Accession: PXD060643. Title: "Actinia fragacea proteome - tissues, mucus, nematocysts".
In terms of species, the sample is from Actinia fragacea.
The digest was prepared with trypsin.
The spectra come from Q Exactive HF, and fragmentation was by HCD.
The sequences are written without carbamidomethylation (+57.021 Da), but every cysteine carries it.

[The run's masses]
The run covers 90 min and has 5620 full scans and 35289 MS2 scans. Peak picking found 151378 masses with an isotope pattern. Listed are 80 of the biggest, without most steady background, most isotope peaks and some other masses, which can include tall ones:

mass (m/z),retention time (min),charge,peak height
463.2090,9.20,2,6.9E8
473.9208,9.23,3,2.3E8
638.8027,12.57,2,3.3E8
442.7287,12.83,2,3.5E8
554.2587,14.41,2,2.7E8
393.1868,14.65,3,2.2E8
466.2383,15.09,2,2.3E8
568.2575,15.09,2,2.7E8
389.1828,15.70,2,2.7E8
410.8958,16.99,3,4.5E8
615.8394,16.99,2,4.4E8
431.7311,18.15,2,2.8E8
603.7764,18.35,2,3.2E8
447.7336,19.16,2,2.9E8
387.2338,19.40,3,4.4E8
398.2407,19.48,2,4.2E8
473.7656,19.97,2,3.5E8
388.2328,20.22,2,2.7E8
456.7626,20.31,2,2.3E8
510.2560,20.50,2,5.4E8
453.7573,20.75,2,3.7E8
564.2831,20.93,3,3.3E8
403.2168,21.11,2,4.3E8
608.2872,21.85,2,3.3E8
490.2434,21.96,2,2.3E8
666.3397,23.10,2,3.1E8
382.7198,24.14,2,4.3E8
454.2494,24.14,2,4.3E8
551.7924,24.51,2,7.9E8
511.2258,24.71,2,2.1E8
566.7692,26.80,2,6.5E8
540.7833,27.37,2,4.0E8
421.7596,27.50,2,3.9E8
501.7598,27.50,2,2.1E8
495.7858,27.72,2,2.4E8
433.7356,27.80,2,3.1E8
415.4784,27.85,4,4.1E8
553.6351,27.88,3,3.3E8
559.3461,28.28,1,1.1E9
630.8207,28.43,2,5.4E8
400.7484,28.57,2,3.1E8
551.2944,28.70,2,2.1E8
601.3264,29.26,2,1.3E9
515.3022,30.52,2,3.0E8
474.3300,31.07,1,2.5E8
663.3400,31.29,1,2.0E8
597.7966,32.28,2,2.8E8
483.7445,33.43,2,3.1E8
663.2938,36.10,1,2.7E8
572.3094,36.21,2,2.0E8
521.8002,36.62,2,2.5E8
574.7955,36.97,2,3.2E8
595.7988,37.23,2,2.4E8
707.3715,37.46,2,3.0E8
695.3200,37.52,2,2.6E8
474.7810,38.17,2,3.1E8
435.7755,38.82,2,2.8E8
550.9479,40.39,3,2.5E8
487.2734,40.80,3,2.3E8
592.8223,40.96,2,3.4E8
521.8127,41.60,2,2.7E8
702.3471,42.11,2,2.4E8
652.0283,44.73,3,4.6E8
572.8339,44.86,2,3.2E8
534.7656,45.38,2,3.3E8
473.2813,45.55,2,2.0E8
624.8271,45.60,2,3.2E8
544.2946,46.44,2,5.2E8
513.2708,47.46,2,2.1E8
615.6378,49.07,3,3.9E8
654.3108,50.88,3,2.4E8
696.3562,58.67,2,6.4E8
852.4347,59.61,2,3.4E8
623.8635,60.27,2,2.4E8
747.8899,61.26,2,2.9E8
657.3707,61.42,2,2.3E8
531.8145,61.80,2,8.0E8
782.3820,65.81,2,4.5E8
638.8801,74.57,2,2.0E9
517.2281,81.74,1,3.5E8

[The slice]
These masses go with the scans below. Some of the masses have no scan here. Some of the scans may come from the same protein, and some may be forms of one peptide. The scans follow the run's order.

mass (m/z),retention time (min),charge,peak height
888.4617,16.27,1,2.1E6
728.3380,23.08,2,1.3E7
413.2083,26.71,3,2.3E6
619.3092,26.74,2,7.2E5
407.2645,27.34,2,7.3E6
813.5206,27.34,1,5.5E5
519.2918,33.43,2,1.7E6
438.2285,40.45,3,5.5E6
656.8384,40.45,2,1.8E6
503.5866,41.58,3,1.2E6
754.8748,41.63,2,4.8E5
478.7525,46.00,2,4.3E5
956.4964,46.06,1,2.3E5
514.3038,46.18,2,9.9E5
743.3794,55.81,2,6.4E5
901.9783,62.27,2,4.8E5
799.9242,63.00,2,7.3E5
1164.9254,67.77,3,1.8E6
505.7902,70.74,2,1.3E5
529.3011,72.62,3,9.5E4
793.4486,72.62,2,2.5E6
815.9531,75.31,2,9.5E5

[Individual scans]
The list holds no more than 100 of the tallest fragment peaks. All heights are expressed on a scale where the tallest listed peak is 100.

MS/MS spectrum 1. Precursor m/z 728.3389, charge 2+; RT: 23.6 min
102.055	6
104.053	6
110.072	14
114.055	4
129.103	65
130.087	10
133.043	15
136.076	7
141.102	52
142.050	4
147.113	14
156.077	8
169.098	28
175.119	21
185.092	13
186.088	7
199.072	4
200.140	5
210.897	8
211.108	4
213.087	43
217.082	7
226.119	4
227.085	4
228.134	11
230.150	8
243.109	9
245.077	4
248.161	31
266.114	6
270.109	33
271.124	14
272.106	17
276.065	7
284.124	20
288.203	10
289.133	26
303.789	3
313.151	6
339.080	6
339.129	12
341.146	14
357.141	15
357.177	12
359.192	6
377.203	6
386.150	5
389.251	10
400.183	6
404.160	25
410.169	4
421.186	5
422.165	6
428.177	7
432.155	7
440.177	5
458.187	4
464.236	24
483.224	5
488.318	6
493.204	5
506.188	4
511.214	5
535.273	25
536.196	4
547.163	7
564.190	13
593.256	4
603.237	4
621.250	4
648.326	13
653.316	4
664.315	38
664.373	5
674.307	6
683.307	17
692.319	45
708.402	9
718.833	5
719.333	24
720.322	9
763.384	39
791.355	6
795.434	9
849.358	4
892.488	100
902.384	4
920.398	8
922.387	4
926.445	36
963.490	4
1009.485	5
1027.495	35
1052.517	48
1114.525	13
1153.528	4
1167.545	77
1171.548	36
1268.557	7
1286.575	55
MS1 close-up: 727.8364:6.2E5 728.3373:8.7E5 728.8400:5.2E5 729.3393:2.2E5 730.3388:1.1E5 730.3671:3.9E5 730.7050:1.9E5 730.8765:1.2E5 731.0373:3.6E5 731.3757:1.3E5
Proposed sequence: CKDCPSGYVTLR (confidence 0.99)
Protein: UPF0577 protein KIAA1324-like (LOC116295656, A0A6P8HVN7, Actinia tenebrosa)
Peak labels: 175.119 y1 | 288.203 y2 | 389.251 y3 | 488.318 y4 | 708.402 y6 | 795.434 y7 | 892.488 y8 | 1052.517 y9 | 1167.545 y10 | 648.326 y11++ | 289.133 b2 | 404.160 b3 | 564.190 b4 | 271.124 b2-H2O | 272.106 b2-NH3 | 386.150 b3-H2O | 547.163 b4-NH3 | 133.043 a1 | 536.196 a4 | 719.333 precursor-H2O++ | 136.076 Y immonium
Probably mixed in: APDGSTYVEASETK [z=2] - 147.113 y1 | 169.098 b2 | 248.161 y2 | 284.124 b3 | 341.146 b4 | 377.203 y3 | 428.177 b5 | 464.236 y4 | 535.273 y5 | 664.315 y6 | 763.384 y7 | 791.355 b8 | 920.398 b9 | 926.445 y8 | 1027.495 y9 | 1114.525 y10 | 1171.548 y11 | 1286.575 y12

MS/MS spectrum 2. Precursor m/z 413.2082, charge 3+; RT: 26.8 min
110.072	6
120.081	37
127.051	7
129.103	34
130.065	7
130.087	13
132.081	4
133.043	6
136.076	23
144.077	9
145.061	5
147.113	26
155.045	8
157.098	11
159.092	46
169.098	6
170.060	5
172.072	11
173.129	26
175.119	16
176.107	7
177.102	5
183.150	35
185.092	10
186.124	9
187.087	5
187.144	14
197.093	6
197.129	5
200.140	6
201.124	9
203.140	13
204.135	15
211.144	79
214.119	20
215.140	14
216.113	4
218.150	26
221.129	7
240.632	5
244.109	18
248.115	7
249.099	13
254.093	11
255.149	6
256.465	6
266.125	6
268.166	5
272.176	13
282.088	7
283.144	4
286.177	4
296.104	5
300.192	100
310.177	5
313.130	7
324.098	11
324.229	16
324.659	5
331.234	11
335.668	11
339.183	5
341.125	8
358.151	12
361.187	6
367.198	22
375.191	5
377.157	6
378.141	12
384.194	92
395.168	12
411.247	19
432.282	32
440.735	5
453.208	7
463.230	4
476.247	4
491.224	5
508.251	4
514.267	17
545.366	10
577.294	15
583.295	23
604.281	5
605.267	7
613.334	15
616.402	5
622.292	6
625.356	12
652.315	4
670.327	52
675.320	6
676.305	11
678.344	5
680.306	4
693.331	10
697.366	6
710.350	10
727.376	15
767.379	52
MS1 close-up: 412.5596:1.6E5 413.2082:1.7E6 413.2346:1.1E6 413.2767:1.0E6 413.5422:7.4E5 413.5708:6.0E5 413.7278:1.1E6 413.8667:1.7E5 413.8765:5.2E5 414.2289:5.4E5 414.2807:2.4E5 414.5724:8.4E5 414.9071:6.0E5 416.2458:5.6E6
Proposed sequence: NGWIPSGDHVR (confidence 0.99)
Protein: UPF0577 protein KIAA1324-like (LOC116295656, A0A6P8HVN7, Actinia tenebrosa)
Peak labels: 175.119 y1 | 411.247 y3 | 583.295 y5 | 670.327 y6 | 335.668 y6++ | 767.379 y7 | 384.194 y7++ | 440.735 y8++ | 172.072 b2 | 358.151 b3 | 283.144 y5-H2O++ | 652.315 y6-H2O | 375.191 y7-H2O++ | 155.045 b2-NH3 | 341.125 b3-NH3 | 144.077 a2 | 110.072 H immonium | 159.092 W immonium

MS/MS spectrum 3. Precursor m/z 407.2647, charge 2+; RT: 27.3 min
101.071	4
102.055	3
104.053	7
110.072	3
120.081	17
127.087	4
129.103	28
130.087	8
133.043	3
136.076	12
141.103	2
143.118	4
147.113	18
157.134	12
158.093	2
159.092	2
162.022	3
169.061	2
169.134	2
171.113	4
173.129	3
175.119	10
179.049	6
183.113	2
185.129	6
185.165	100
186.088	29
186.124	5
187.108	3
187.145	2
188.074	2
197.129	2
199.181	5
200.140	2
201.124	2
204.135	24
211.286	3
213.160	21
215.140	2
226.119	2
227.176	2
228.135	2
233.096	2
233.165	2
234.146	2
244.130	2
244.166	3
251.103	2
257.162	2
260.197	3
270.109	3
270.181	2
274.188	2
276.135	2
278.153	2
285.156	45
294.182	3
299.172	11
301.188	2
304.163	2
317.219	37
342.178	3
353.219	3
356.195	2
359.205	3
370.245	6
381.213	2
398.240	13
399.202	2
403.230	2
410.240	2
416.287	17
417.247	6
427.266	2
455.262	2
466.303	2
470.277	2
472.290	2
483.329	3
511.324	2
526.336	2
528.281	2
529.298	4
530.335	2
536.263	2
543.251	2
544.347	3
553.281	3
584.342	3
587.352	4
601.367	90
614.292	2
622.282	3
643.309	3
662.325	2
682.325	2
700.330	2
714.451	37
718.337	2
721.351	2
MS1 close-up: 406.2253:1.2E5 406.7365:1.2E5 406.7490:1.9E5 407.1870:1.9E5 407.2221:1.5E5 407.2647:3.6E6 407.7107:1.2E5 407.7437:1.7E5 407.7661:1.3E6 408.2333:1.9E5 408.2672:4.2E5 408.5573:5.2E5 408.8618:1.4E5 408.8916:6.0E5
Proposed sequence: VLGQVLGK (confidence 0.99)
Protein: Small ribosomal subunit protein uS17 (LOC116298382, A0A6P8ICF9, Actinia tenebrosa)
Peak labels: 147.113 y1 | 204.135 y2 | 317.219 y3 | 416.287 y4 | 544.347 y5 | 601.367 y6 | 301.188 y6++ | 714.451 y7 | 213.160 b2 | 270.181 b3 | 398.240 b4 | 129.103 y1-H2O | 130.087 y1-NH3 | 186.124 y2-H2O | 187.108 y2-NH3 | 584.342 y6-NH3 | 381.213 b4-NH3 | 185.165 a2 | 370.245 a4 | 143.118 int LG-CO | 158.093 int GQ-CO | 171.113 int LG | 186.088 int GQ | 200.140 int QV-CO | 228.135 int QV | 285.156 int GQV | 299.172 int LGQ | 101.071 Q immonium

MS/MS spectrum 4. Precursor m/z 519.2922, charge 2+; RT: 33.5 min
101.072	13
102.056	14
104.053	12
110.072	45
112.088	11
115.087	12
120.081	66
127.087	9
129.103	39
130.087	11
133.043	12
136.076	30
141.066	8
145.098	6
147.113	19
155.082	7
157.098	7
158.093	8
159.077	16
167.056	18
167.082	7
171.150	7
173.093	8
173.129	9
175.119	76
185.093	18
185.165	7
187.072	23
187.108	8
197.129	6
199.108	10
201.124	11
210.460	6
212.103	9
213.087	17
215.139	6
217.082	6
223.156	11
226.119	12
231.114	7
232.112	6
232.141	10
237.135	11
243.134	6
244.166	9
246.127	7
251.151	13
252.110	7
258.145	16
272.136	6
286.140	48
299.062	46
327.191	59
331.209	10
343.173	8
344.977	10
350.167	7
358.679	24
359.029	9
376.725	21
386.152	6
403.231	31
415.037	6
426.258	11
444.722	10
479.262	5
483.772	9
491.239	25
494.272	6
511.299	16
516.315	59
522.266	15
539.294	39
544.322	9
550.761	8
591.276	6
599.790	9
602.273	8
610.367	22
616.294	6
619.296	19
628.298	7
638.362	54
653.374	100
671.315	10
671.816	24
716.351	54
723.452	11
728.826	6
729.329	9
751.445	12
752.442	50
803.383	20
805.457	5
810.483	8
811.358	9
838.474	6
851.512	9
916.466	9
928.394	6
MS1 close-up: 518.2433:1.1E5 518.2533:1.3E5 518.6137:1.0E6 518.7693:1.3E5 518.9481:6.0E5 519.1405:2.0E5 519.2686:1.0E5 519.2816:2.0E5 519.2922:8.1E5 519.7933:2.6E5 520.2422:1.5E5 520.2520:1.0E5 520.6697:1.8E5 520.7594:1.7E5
Proposed sequence: ADVVHILDR (confidence 0.99)
Protein: Uncharacterized protein LOC116291958 (LOC116291958, A0A6P8HF54, Actinia tenebrosa)
Peak labels: 175.119 y1 | 403.231 y3 | 516.315 y4 | 653.374 y5 | 327.191 y5++ | 752.442 y6 | 376.725 y6++ | 851.512 y7 | 426.258 y7++ | 483.772 y8++ | 187.072 b2 | 286.140 b3 | 522.266 b5 | 158.093 y1-NH3 | 272.136 y2-H2O | 159.077 a2 | 258.145 a3 | 494.272 a5 | 479.262 int HILD | 110.072 H immonium | 112.088 R-NH3 immonium
Probably mixed in: DRAPVVLSPQCVGR [z=3] - 232.141 y2 | 331.209 y3 | 343.173 b3 | 491.239 y4 | 539.294 b5 | 619.296 y5 | 638.362 b6 | 716.351 y6 | 751.445 b7 | 803.383 y7 | 838.474 b8 | 916.466 y8

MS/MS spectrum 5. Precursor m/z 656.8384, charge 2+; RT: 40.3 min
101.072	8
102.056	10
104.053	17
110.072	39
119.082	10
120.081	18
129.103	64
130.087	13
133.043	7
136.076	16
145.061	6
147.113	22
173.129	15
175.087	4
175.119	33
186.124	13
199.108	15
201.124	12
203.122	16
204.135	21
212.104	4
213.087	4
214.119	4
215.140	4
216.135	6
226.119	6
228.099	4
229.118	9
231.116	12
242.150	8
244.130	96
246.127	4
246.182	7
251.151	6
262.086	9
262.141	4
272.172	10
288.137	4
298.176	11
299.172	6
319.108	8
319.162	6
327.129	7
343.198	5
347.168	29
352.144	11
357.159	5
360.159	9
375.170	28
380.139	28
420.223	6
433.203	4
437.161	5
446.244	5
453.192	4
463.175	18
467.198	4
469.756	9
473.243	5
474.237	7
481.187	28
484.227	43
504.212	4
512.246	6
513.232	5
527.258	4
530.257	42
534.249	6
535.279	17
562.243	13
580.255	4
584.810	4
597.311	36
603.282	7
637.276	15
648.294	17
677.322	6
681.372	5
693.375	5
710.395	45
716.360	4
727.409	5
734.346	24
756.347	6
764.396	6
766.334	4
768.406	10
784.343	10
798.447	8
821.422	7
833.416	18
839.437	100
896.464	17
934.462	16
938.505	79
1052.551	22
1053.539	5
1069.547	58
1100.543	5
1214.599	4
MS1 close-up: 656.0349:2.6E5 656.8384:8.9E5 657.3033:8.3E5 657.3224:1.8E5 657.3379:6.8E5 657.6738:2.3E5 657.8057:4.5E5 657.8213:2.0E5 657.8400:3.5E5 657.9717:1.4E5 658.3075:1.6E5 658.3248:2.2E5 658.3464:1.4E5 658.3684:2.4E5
Proposed sequence: SGVMVELLHGDR (confidence 0.99)
Protein: UPF0577 protein KIAA1324-like (LOC116295656, A0A6P8HVN7, Actinia tenebrosa)
Peak labels: 175.119 y1 | 347.168 y3 | 484.227 y4 | 597.311 y5 | 710.395 y6 | 839.437 y7 | 420.223 y7++ | 938.505 y8 | 469.756 y8++ | 1069.547 y9 | 535.279 y9++ | 584.810 y10++ | 145.061 b2 | 244.130 b3 | 375.170 b4 | 474.237 b5 | 603.282 b6 | 716.360 b7 | 467.198 y4-NH3 | 693.375 y6-NH3 | 821.422 y7-H2O | 226.119 b3-H2O | 357.159 b4-H2O | 216.135 a3 | 446.244 a5 | 201.124 int VE-CO | 203.122 int VM-CO | 229.118 int VE | 231.116 int VM | 251.151 int LH | 288.137 int GVM | 360.159 int MVE | 473.243 int MVEL | 102.056 E immonium | 104.053 M immonium | 110.072 H immonium

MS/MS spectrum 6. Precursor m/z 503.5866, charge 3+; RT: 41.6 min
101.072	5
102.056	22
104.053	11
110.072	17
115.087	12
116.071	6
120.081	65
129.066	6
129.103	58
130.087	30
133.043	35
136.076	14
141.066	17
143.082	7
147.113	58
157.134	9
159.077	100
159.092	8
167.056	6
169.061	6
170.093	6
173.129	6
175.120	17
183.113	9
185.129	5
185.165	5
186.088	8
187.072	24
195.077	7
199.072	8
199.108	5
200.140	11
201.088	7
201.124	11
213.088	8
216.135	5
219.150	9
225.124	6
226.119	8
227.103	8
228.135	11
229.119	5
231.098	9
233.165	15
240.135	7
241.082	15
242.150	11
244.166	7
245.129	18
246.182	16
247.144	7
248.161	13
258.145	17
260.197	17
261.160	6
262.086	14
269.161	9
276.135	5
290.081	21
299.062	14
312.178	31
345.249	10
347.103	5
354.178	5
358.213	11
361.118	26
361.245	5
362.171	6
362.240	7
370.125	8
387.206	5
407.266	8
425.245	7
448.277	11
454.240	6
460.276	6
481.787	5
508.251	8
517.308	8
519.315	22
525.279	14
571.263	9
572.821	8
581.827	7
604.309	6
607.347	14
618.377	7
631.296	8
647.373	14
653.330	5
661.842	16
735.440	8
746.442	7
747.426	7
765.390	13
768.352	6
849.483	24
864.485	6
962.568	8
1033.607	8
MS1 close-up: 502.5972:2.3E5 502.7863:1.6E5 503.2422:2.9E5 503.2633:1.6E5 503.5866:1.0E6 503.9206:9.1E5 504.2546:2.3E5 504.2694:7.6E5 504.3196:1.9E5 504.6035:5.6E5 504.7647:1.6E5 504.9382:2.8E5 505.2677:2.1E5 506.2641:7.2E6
Proposed sequence: DACEAINKFDVVK (confidence 0.99)
Protein: Uncharacterized protein LOC116291958 (LOC116291958, A0A6P8HF54, Actinia tenebrosa)
Peak labels: 147.113 y1 | 246.182 y2 | 345.249 y3 | 173.129 y3++ | 460.276 y4 | 607.347 y5 | 735.440 y6 | 849.483 y7 | 425.245 y7++ | 962.568 y8 | 481.787 y8++ | 1033.607 y9 | 517.308 y9++ | 581.827 y10++ | 661.842 y11++ | 187.072 b2 | 347.103 b3 | 129.103 y1-H2O | 130.087 y1-NH3 | 572.821 y10-H2O++ | 653.330 y11-NH3++ | 169.061 b2-H2O | 159.077 a2 | 361.118 int ACE | 362.171 int FDV | 102.056 E immonium | 120.081 F immonium | 133.043 C(cam) immonium

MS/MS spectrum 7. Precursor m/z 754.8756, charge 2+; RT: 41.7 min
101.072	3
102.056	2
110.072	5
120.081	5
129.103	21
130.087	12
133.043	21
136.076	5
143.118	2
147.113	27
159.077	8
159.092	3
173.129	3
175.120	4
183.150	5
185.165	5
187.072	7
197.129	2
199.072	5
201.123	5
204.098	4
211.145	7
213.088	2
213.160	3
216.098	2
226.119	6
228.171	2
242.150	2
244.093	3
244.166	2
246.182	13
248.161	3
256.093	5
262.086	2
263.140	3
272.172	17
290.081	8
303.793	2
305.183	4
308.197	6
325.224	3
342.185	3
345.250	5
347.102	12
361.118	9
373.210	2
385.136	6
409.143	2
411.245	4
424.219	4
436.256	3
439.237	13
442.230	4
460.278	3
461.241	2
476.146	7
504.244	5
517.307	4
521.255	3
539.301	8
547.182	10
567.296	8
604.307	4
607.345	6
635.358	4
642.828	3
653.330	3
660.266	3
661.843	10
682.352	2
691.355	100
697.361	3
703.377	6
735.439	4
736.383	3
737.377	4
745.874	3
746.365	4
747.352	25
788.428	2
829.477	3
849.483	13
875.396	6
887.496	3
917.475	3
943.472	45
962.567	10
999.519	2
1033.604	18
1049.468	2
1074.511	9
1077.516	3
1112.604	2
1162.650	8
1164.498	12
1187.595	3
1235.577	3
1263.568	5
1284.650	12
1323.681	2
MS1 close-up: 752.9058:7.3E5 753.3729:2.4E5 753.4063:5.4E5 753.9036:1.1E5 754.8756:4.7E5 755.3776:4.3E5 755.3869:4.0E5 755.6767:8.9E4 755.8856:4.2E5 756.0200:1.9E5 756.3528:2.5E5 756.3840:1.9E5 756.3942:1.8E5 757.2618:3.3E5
Same neutral mass as scan 6, in a different charge state and at about the same time. The peaks in common include that scan's y4, y5, y6, y7, y8, y9, y9++ and y11++.
Proposed sequence: DACEAINKFDVVK (confidence 0.99)
Protein: Uncharacterized protein LOC116291958 (LOC116291958, A0A6P8HF54, Actinia tenebrosa)
Peak labels: 147.113 y1 | 246.182 y2 | 345.250 y3 | 460.278 y4 | 607.345 y5 | 735.439 y6 | 849.483 y7 | 962.567 y8 | 1033.604 y9 | 517.307 y9++ | 1162.650 y10 | 661.843 y11++ | 697.361 y12++ | 187.072 b2 | 347.102 b3 | 476.146 b4 | 547.182 b5 | 660.266 b6 | 1049.468 b9 | 1164.498 b10 | 1263.568 b11 | 129.103 y1-H2O | 130.087 y1-NH3 | 228.171 y2-H2O | 653.330 y11-NH3++ | 159.077 a2 | 1235.577 a11 | 745.874 precursor-H2O++ | 746.365 precursor-NH3++ | 361.118 int ACE | 461.241 int FDVV | 102.056 E immonium | 120.081 F immonium | 133.043 C(cam) immonium

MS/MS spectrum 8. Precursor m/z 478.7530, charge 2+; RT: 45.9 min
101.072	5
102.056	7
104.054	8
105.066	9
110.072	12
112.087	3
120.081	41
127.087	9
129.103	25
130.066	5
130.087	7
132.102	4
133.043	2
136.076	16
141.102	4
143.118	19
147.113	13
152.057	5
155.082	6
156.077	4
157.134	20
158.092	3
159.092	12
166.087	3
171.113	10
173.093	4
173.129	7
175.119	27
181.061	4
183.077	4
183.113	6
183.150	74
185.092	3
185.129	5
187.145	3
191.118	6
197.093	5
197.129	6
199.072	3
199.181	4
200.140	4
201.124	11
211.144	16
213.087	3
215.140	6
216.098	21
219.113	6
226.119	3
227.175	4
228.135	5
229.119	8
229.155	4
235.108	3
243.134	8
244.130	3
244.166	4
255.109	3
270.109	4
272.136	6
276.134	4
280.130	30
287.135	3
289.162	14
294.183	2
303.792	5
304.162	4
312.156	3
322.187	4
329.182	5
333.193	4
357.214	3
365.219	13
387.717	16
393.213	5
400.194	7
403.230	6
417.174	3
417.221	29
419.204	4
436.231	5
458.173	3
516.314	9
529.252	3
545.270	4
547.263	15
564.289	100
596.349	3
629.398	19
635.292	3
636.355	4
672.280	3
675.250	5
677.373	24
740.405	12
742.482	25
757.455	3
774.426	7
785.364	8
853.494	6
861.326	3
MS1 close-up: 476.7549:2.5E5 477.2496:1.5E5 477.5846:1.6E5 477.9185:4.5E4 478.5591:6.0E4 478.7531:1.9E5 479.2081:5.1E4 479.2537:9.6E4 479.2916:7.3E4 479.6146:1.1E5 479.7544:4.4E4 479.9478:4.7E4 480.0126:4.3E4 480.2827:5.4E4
Proposed sequence: (-17.03)-QAPIFQNR (confidence 0.99)
Protein: Small ribosomal subunit protein uS17 (LOC116298382, A0A6P8ICF9, Actinia tenebrosa)
Peak labels: 175.119 y1 | 289.162 y2 | 417.221 y3 | 564.289 y4 | 677.373 y5 | 774.426 y6 | 387.717 y6++ | 183.077 b2 | 280.130 b3 | 393.213 b4 | 158.092 y1-NH3 | 272.136 y2-NH3 | 400.194 y3-NH3 | 547.263 y4-NH3 | 155.082 a2 | 365.219 a4 | 101.072 Q immonium | 112.087 R-NH3 immonium | 120.081 F immonium

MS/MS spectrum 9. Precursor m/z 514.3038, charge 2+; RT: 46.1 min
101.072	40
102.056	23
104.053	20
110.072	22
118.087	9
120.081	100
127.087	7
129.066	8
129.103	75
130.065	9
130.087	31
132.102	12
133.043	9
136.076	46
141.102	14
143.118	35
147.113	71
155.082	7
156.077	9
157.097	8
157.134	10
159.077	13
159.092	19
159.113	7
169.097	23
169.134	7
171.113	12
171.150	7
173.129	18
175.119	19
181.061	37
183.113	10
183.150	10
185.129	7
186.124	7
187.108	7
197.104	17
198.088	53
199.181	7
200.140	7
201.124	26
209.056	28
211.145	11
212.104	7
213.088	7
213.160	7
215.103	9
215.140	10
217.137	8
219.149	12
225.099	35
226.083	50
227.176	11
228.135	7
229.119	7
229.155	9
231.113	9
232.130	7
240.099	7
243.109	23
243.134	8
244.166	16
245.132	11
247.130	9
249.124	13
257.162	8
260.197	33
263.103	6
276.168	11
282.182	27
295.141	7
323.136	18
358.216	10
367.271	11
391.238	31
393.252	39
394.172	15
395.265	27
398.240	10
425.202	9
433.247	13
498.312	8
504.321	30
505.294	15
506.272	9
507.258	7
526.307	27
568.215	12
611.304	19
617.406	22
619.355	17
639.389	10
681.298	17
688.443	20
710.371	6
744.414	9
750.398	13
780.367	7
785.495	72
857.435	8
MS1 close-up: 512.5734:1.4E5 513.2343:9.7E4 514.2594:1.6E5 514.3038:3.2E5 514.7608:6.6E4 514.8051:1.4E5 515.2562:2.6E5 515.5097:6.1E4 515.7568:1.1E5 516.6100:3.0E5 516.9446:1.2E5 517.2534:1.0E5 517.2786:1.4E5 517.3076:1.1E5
Proposed sequence: QNPALLMLK (confidence 0.99)
Protein: Uncharacterized protein LOC116291958 (LOC116291958, A0A6P8HF54, Actinia tenebrosa)
Peak labels: 147.113 y1 | 260.197 y2 | 391.238 y3 | 504.321 y4 | 617.406 y5 | 688.443 y6 | 785.495 y7 | 393.252 y7++ | 243.109 b2 | 129.103 y1-H2O | 130.087 y1-NH3 | 225.099 b2-H2O | 226.083 b2-NH3 | 323.136 b3-NH3 | 394.172 b4-NH3 | 506.272 b5-H2O | 507.258 b5-NH3 | 619.355 b6-H2O | 750.398 b7-H2O | 101.072 a1 | 505.294 precursor-H2O++ | 282.182 int PAL | 358.216 int LLM | 395.265 int PALL | 526.307 int PALLM | 639.389 int PALLML | 104.053 M immonium

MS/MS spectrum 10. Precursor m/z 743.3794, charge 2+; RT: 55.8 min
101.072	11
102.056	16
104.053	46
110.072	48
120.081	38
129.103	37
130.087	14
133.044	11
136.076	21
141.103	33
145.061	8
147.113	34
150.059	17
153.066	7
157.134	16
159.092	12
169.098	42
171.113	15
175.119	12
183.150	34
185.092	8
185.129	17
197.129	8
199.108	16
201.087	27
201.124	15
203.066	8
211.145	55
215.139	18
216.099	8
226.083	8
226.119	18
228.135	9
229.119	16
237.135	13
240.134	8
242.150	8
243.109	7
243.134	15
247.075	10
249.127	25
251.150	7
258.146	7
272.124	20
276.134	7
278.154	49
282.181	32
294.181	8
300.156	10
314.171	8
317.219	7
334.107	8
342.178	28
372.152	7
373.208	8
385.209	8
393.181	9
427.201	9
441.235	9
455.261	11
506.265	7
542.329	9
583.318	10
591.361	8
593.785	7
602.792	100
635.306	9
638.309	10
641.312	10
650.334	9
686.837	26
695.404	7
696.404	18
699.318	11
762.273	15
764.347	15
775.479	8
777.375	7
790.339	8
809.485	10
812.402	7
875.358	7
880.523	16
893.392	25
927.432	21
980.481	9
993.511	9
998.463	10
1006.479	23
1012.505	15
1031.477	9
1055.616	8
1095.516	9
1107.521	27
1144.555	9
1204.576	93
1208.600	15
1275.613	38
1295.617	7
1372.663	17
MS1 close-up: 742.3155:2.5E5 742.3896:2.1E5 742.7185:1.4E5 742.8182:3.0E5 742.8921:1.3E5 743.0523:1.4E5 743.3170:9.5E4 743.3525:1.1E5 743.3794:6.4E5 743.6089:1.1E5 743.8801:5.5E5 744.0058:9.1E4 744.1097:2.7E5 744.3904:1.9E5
Proposed sequence: IPAPTLEEELDMK (confidence 0.99)
Protein: Uncharacterized protein LOC116291958 (LOC116291958, A0A6P8HF54, Actinia tenebrosa)
Peak labels: 147.113 y1 | 278.154 y2 | 393.181 y3 | 506.265 y4 | 635.306 y5 | 764.347 y6 | 893.392 y7 | 1006.479 y8 | 1107.521 y9 | 1204.576 y10 | 602.792 y10++ | 1275.613 y11 | 638.309 y11++ | 1372.663 y12 | 686.837 y12++ | 211.145 b2 | 282.181 b3 | 1208.600 b11 | 129.103 y1-H2O | 130.087 y1-NH3 | 593.785 y10-H2O++ | 183.150 a2 | 141.103 int PA-CO | 169.098 int PA | 171.113 int PT-CO | 197.129 int TL-H2O | 199.108 int PT | 201.124 int LD-CO | 215.139 int TL | 229.119 int LD | 243.134 int LE | 247.075 int DM | 441.235 int PTLE | 699.318 int PTLEEE | 102.056 E immonium | 104.053 M immonium

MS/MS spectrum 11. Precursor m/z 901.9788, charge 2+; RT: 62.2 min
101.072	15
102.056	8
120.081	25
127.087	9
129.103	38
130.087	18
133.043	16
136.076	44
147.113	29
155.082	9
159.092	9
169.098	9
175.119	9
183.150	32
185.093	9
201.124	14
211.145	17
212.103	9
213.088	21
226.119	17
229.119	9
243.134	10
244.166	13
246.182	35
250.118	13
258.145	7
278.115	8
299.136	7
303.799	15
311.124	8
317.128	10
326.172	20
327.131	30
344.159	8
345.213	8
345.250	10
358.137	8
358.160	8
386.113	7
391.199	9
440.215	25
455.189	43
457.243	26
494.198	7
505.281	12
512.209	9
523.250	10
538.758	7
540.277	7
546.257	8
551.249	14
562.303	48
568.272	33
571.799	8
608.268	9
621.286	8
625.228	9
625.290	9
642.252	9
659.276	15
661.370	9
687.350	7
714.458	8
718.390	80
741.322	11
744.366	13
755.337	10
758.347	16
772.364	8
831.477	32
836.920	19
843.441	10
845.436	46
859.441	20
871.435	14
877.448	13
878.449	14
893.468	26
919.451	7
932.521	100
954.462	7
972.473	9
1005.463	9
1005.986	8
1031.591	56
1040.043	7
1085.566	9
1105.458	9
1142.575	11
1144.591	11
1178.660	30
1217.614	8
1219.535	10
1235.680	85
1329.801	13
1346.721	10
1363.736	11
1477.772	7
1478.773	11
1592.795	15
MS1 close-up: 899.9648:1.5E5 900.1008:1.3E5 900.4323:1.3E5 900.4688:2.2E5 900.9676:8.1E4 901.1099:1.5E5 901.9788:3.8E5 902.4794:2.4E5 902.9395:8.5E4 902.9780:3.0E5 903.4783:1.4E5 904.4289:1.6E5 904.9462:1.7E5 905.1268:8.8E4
Proposed sequence: LPDNQGFVTLGVGCVVK (confidence 0.99)
Protein: Uncharacterized protein LOC116291958 (LOC116291958, A0A6P8HF54, Actinia tenebrosa)
Peak labels: 147.113 y1 | 246.182 y2 | 345.250 y3 | 505.281 y4 | 562.303 y5 | 661.370 y6 | 718.390 y7 | 831.477 y8 | 932.521 y9 | 1031.591 y10 | 1178.660 y11 | 1235.680 y12 | 1363.736 y13 | 1477.772 y14 | 1592.795 y15 | 845.436 y16++ | 211.145 b2 | 326.172 b3 | 440.215 b4 | 568.272 b5 | 625.290 b6 | 772.364 b7 | 871.435 b8 | 972.473 b9 | 1085.566 b10 | 1142.575 b11 | 129.103 y1-H2O | 130.087 y1-NH3 | 1346.721 y13-NH3 | 836.920 y16-NH3++ | 551.249 b5-NH3 | 608.268 b6-NH3 | 755.337 b7-NH3 | 954.462 b9-H2O | 183.150 a2 | 540.277 a5 | 744.366 a7 | 843.441 a8 | 893.468 precursor-NH3++ | 185.093 int PD-CO | 201.124 int VT | 213.088 int PD | 317.128 int VGC | 327.131 int PDN | 358.137 int DNQ | 455.189 int PDNQ | 512.209 int PDNQG | 659.276 int PDNQGF | 101.072 Q immonium | 120.081 F immonium | 133.043 C(cam) immonium | 1478.773 y14 isotope

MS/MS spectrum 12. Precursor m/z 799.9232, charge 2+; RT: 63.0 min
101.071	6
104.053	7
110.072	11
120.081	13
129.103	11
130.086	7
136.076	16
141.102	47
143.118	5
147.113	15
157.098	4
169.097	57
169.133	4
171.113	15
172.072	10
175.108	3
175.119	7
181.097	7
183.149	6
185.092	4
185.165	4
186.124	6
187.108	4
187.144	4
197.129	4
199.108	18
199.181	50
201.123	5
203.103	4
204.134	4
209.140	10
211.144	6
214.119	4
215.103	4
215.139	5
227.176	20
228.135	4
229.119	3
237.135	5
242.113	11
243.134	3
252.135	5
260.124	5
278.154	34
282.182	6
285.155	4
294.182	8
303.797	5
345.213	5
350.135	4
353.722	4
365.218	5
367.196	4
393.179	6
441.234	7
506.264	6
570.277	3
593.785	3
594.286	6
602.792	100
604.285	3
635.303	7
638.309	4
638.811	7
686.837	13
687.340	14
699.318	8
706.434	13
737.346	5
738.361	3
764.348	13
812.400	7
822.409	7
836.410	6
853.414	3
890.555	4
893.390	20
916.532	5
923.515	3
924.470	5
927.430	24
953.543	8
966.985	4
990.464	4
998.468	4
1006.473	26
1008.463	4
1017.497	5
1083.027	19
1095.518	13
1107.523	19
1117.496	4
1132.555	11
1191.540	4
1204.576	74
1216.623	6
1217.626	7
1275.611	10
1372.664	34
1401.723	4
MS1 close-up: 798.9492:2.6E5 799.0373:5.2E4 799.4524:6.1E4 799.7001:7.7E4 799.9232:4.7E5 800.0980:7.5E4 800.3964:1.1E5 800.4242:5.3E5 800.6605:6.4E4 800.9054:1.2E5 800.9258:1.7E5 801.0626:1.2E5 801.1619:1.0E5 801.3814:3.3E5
Compared with scan 10, this peptide measures about 113.09 Da heavier. The peaks in common include that scan's y8, y9, y10, y10++, y11, y11++, y12 and y12++.
Proposed sequence: LIPAPTLEEELDMK (confidence 0.99)
Protein: Uncharacterized protein LOC116291958 (LOC116291958, A0A6P8HF54, Actinia tenebrosa)
Peak labels: 147.113 y1 | 278.154 y2 | 393.179 y3 | 506.264 y4 | 635.303 y5 | 764.348 y6 | 893.390 y7 | 1006.473 y8 | 1107.523 y9 | 1204.576 y10 | 602.792 y10++ | 1275.611 y11 | 638.309 y11++ | 1372.664 y12 | 686.837 y12++ | 227.176 b2 | 129.103 y1-H2O | 130.086 y1-NH3 | 593.785 y10-H2O++ | 199.181 a2 | 141.102 int PA-CO | 169.097 int PA | 171.113 int PT-CO | 181.097 int PT-H2O | 183.149 int IP-CO | 187.144 int TL-CO | 197.129 int TL-H2O | 199.108 int PT | 201.123 int LD-CO | 211.144 int IP | 215.139 int TL | 229.119 int LD | 243.134 int LE | 282.182 int IPA | 367.196 int PAPT | 441.234 int PTLE | 570.277 int PTLEE | 699.318 int PTLEEE | 104.053 M immonium | 687.340 y12++ isotope

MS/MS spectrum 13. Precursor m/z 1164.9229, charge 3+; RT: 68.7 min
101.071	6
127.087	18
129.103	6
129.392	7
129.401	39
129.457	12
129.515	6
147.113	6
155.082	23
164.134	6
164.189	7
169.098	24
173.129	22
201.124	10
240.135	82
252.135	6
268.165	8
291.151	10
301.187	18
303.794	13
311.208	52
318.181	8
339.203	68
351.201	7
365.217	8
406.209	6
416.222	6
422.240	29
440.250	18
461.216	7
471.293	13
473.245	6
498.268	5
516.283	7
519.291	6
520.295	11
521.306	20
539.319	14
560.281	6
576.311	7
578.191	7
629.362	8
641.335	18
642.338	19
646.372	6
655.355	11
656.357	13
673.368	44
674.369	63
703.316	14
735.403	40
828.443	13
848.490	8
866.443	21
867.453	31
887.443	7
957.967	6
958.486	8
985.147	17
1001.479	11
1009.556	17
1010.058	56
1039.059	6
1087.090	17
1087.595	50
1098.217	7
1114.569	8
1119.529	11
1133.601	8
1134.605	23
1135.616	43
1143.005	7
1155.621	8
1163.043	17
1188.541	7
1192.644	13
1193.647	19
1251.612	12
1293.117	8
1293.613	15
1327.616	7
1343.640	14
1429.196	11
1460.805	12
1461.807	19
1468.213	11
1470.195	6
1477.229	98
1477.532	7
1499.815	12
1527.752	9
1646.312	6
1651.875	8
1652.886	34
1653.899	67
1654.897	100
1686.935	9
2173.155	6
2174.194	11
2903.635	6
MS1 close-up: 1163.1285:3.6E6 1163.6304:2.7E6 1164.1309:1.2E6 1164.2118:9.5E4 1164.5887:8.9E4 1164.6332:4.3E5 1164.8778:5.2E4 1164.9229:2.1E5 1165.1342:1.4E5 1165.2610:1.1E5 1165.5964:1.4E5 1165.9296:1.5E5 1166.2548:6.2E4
Proposed sequence: GPPGPPGLPGPPGLPGLPGSPAGAPGRDGPMGPSGAPGN(+0.98)K selected as M+2 (confidence 0.45)
Protein: Collagen alpha-1(IX) chain-like (LOC116296641, A0A6P8I6A9, Actinia tenebrosa), if the peptide is right
Peak labels: 147.113 y1 | 155.082 b2 | 252.135 b3 | 406.209 b5 | 560.281 b7 | 673.368 b8 | 129.103 y1-H2O | 655.355 b8-H2O | 127.087 a2 | 656.357 b8-H2O isotope | 674.369 b8 isotope

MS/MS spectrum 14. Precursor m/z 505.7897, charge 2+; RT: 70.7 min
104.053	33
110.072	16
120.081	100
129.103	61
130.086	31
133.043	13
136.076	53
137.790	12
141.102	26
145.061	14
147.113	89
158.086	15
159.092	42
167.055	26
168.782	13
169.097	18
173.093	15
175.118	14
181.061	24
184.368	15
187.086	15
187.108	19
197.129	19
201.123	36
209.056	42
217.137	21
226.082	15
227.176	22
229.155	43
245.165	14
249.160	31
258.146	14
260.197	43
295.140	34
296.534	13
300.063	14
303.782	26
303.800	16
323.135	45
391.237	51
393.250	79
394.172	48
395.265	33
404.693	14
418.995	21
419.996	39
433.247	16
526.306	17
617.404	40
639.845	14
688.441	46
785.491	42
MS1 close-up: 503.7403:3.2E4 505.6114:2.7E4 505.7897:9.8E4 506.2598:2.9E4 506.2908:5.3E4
Against scan 9, this peptide measures about 17.03 Da lighter. The peaks in common include scan 9's y1, y2, y3, y5, y6, y7 and y7++. Shifted by that mass: that scan's b2 to 226.082.
Proposed sequence: (-17.03)-QNPALLMLK (confidence 0.99)
Protein: Uncharacterized protein LOC116291958 (LOC116291958, A0A6P8HF54, Actinia tenebrosa)
Peak labels: 147.113 y1 | 260.197 y2 | 391.237 y3 | 617.404 y5 | 688.441 y6 | 785.491 y7 | 393.250 y7++ | 226.082 b2 | 323.135 b3 | 394.172 b4 | 129.103 y1-H2O | 130.086 y1-NH3 | 209.056 b2-NH3 | 295.140 a3 | 141.102 int PA-CO | 169.097 int PA | 227.176 int LL | 395.265 int PALL | 526.306 int PALLM | 104.053 M immonium

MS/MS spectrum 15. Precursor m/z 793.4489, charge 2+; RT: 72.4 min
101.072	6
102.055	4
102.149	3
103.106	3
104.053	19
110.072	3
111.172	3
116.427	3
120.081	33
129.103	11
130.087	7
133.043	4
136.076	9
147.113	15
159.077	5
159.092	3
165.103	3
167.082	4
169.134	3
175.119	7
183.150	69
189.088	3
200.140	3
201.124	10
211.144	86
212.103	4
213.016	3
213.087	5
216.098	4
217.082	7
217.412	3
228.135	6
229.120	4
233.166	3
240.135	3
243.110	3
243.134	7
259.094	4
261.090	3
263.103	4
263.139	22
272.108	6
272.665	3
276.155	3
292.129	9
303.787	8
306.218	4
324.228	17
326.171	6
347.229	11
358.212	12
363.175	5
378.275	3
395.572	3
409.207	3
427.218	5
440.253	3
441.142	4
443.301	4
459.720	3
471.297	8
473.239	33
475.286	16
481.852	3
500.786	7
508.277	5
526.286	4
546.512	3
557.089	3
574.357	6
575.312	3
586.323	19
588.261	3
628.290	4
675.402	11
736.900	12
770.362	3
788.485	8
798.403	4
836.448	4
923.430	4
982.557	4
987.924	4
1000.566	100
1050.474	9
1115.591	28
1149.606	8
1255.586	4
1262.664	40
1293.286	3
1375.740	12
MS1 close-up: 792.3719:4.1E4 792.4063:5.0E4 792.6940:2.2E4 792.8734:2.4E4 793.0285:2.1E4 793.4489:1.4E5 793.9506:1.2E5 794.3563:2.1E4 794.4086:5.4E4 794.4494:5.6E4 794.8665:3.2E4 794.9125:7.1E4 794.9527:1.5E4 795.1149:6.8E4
Proposed sequence: LPIFDPDLTVQSLK (confidence 0.99)
Protein: Uncharacterized protein LOC116291958 (LOC116291958, A0A6P8HF54, Actinia tenebrosa)
Peak labels: 147.113 y1 | 347.229 y3 | 475.286 y4 | 574.357 y5 | 675.402 y6 | 788.485 y7 | 1000.566 y9 | 500.786 y9++ | 1115.591 y10 | 1262.664 y11 | 1375.740 y12 | 736.900 y13++ | 211.144 b2 | 324.228 b3 | 471.297 b4 | 586.323 b5 | 798.403 b7 | 129.103 y1-H2O | 130.087 y1-NH3 | 982.557 y9-H2O | 306.218 b3-H2O | 183.150 a2 | 443.301 a4 | 200.140 int VQ-CO | 201.124 int TV | 213.087 int DP | 216.098 int QS | 228.135 int VQ | 229.120 int DL | 263.103 int FD | 326.171 int PDL | 358.212 int PIF | 427.218 int PDLT | 473.239 int PIFD | 526.286 int PDLTV | 101.072 Q immonium | 120.081 F immonium

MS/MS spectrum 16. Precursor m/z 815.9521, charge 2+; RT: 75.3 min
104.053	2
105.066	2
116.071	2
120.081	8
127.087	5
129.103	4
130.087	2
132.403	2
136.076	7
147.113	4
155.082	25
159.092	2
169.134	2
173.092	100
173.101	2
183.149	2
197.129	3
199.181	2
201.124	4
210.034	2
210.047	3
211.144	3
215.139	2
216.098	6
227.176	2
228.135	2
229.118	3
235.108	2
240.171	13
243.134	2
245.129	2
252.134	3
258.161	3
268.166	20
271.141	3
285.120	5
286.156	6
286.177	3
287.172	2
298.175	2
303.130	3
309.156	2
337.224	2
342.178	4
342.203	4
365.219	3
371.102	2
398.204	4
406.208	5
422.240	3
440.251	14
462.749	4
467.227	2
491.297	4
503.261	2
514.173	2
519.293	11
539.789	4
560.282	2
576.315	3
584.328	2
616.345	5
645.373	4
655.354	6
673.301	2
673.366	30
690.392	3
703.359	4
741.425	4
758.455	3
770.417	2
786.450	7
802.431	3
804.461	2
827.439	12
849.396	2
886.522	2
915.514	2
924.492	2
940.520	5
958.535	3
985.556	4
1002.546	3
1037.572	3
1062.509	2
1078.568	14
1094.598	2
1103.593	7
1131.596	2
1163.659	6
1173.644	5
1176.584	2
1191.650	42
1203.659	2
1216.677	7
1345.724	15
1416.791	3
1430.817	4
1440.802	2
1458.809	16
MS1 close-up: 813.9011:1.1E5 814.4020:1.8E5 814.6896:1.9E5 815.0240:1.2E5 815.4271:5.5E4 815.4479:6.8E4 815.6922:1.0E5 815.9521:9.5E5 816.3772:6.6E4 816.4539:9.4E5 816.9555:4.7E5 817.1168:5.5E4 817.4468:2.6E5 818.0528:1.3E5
Proposed sequence: GPPGPPGLPGPPGLPGLPG (confidence 0.99)
Protein: Collagen alpha-1(IX) chain-like (LOC116296641, A0A6P8I6A9, Actinia tenebrosa)
Peak labels: 173.092 y2 | 286.177 y3 | 440.251 y5 | 804.461 y9 | 958.535 y11 | 155.082 b2 | 252.134 b3 | 309.156 b4 | 406.208 b5 | 503.261 b6 | 560.282 b7 | 673.366 b8 | 770.417 b9 | 827.439 b10 | 924.492 b11 | 1078.568 b13 | 1191.650 b14 | 1345.724 b16 | 1458.809 b17 | 268.166 y3-H2O | 655.354 b8-H2O | 1173.644 b14-H2O | 1440.802 b17-H2O | 127.087 a2 | 645.373 a8 | 1163.659 a14 | 1430.817 a17 | 183.149 int LP-CO | 211.144 int LP | 365.219 int PPGL | 422.240 int PGLPG | 519.293 int PGPPGL

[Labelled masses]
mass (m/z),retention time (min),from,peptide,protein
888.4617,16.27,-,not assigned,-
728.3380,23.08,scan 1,CKDCPSGYVTLR,UPF0577 protein KIAA1324-like (A0A6P8HVN7)
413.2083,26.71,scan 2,NGWIPSGDHVR,UPF0577 protein KIAA1324-like (A0A6P8HVN7)
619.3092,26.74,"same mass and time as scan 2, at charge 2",NGWIPSGDHVR,UPF0577 protein KIAA1324-like (A0A6P8HVN7)
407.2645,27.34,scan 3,VLGQVLGK,Small ribosomal subunit protein uS17 (A0A6P8ICF9)
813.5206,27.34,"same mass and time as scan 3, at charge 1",VLGQVLGK,Small ribosomal subunit protein uS17 (A0A6P8ICF9)
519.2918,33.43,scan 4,ADVVHILDR,Uncharacterized protein LOC116291958 (A0A6P8HF54)
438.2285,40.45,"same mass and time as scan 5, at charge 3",SGVMVELLHGDR,UPF0577 protein KIAA1324-like (A0A6P8HVN7)
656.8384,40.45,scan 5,SGVMVELLHGDR,UPF0577 protein KIAA1324-like (A0A6P8HVN7)
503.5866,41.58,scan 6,DACEAINKFDVVK,Uncharacterized protein LOC116291958 (A0A6P8HF54)
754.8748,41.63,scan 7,DACEAINKFDVVK,Uncharacterized protein LOC116291958 (A0A6P8HF54)
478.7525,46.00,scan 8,(-17.03)-QAPIFQNR,Small ribosomal subunit protein uS17 (A0A6P8ICF9)
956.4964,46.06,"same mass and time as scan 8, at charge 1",(-17.03)-QAPIFQNR,Small ribosomal subunit protein uS17 (A0A6P8ICF9)
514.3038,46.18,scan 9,QNPALLMLK,Uncharacterized protein LOC116291958 (A0A6P8HF54)
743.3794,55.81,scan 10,IPAPTLEEELDMK,Uncharacterized protein LOC116291958 (A0A6P8HF54)
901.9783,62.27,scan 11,LPDNQGFVTLGVGCVVK,Uncharacterized protein LOC116291958 (A0A6P8HF54)
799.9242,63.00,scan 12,LIPAPTLEEELDMK,Uncharacterized protein LOC116291958 (A0A6P8HF54)
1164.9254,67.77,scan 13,GPPGPPGLPGPPGLPGLPGSPAGAPGRDGPMGPSGAPGN(+0.98)K selected as M+2 (only a guess),"Collagen alpha-1(IX) chain-like (A0A6P8I6A9), if the peptide is right"
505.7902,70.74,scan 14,(-17.03)-QNPALLMLK,Uncharacterized protein LOC116291958 (A0A6P8HF54)
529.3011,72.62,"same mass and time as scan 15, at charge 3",LPIFDPDLTVQSLK,Uncharacterized protein LOC116291958 (A0A6P8HF54)
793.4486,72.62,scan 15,LPIFDPDLTVQSLK,Uncharacterized protein LOC116291958 (A0A6P8HF54)
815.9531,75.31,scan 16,GPPGPPGLPGPPGLPGLPG,Collagen alpha-1(IX) chain-like (A0A6P8I6A9)

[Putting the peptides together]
- Scans 1, 2 and 5: 3 peptides of UPF0577 protein KIAA1324-like (LOC116295656, A0A6P8HVN7, Actinia tenebrosa). These scans cover residues 406-417, 445-455 and 799-810 of its 994 residues.
- Scans 3 and 8: 2 peptides of Small ribosomal subunit protein uS17 (LOC116298382, A0A6P8ICF9, Actinia tenebrosa). These scans cover residues 12-19 and 22-29 of its 160 residues.
- Scans 4, 6, 7, 9, 10, 11, 12, 14 and 15: 7 peptides of Uncharacterized protein LOC116291958 (LOC116291958, A0A6P8HF54, Actinia tenebrosa). These scans cover residues 15-31, 621-634, 828-836, 899-907 and 909-935 of its 1076 residues.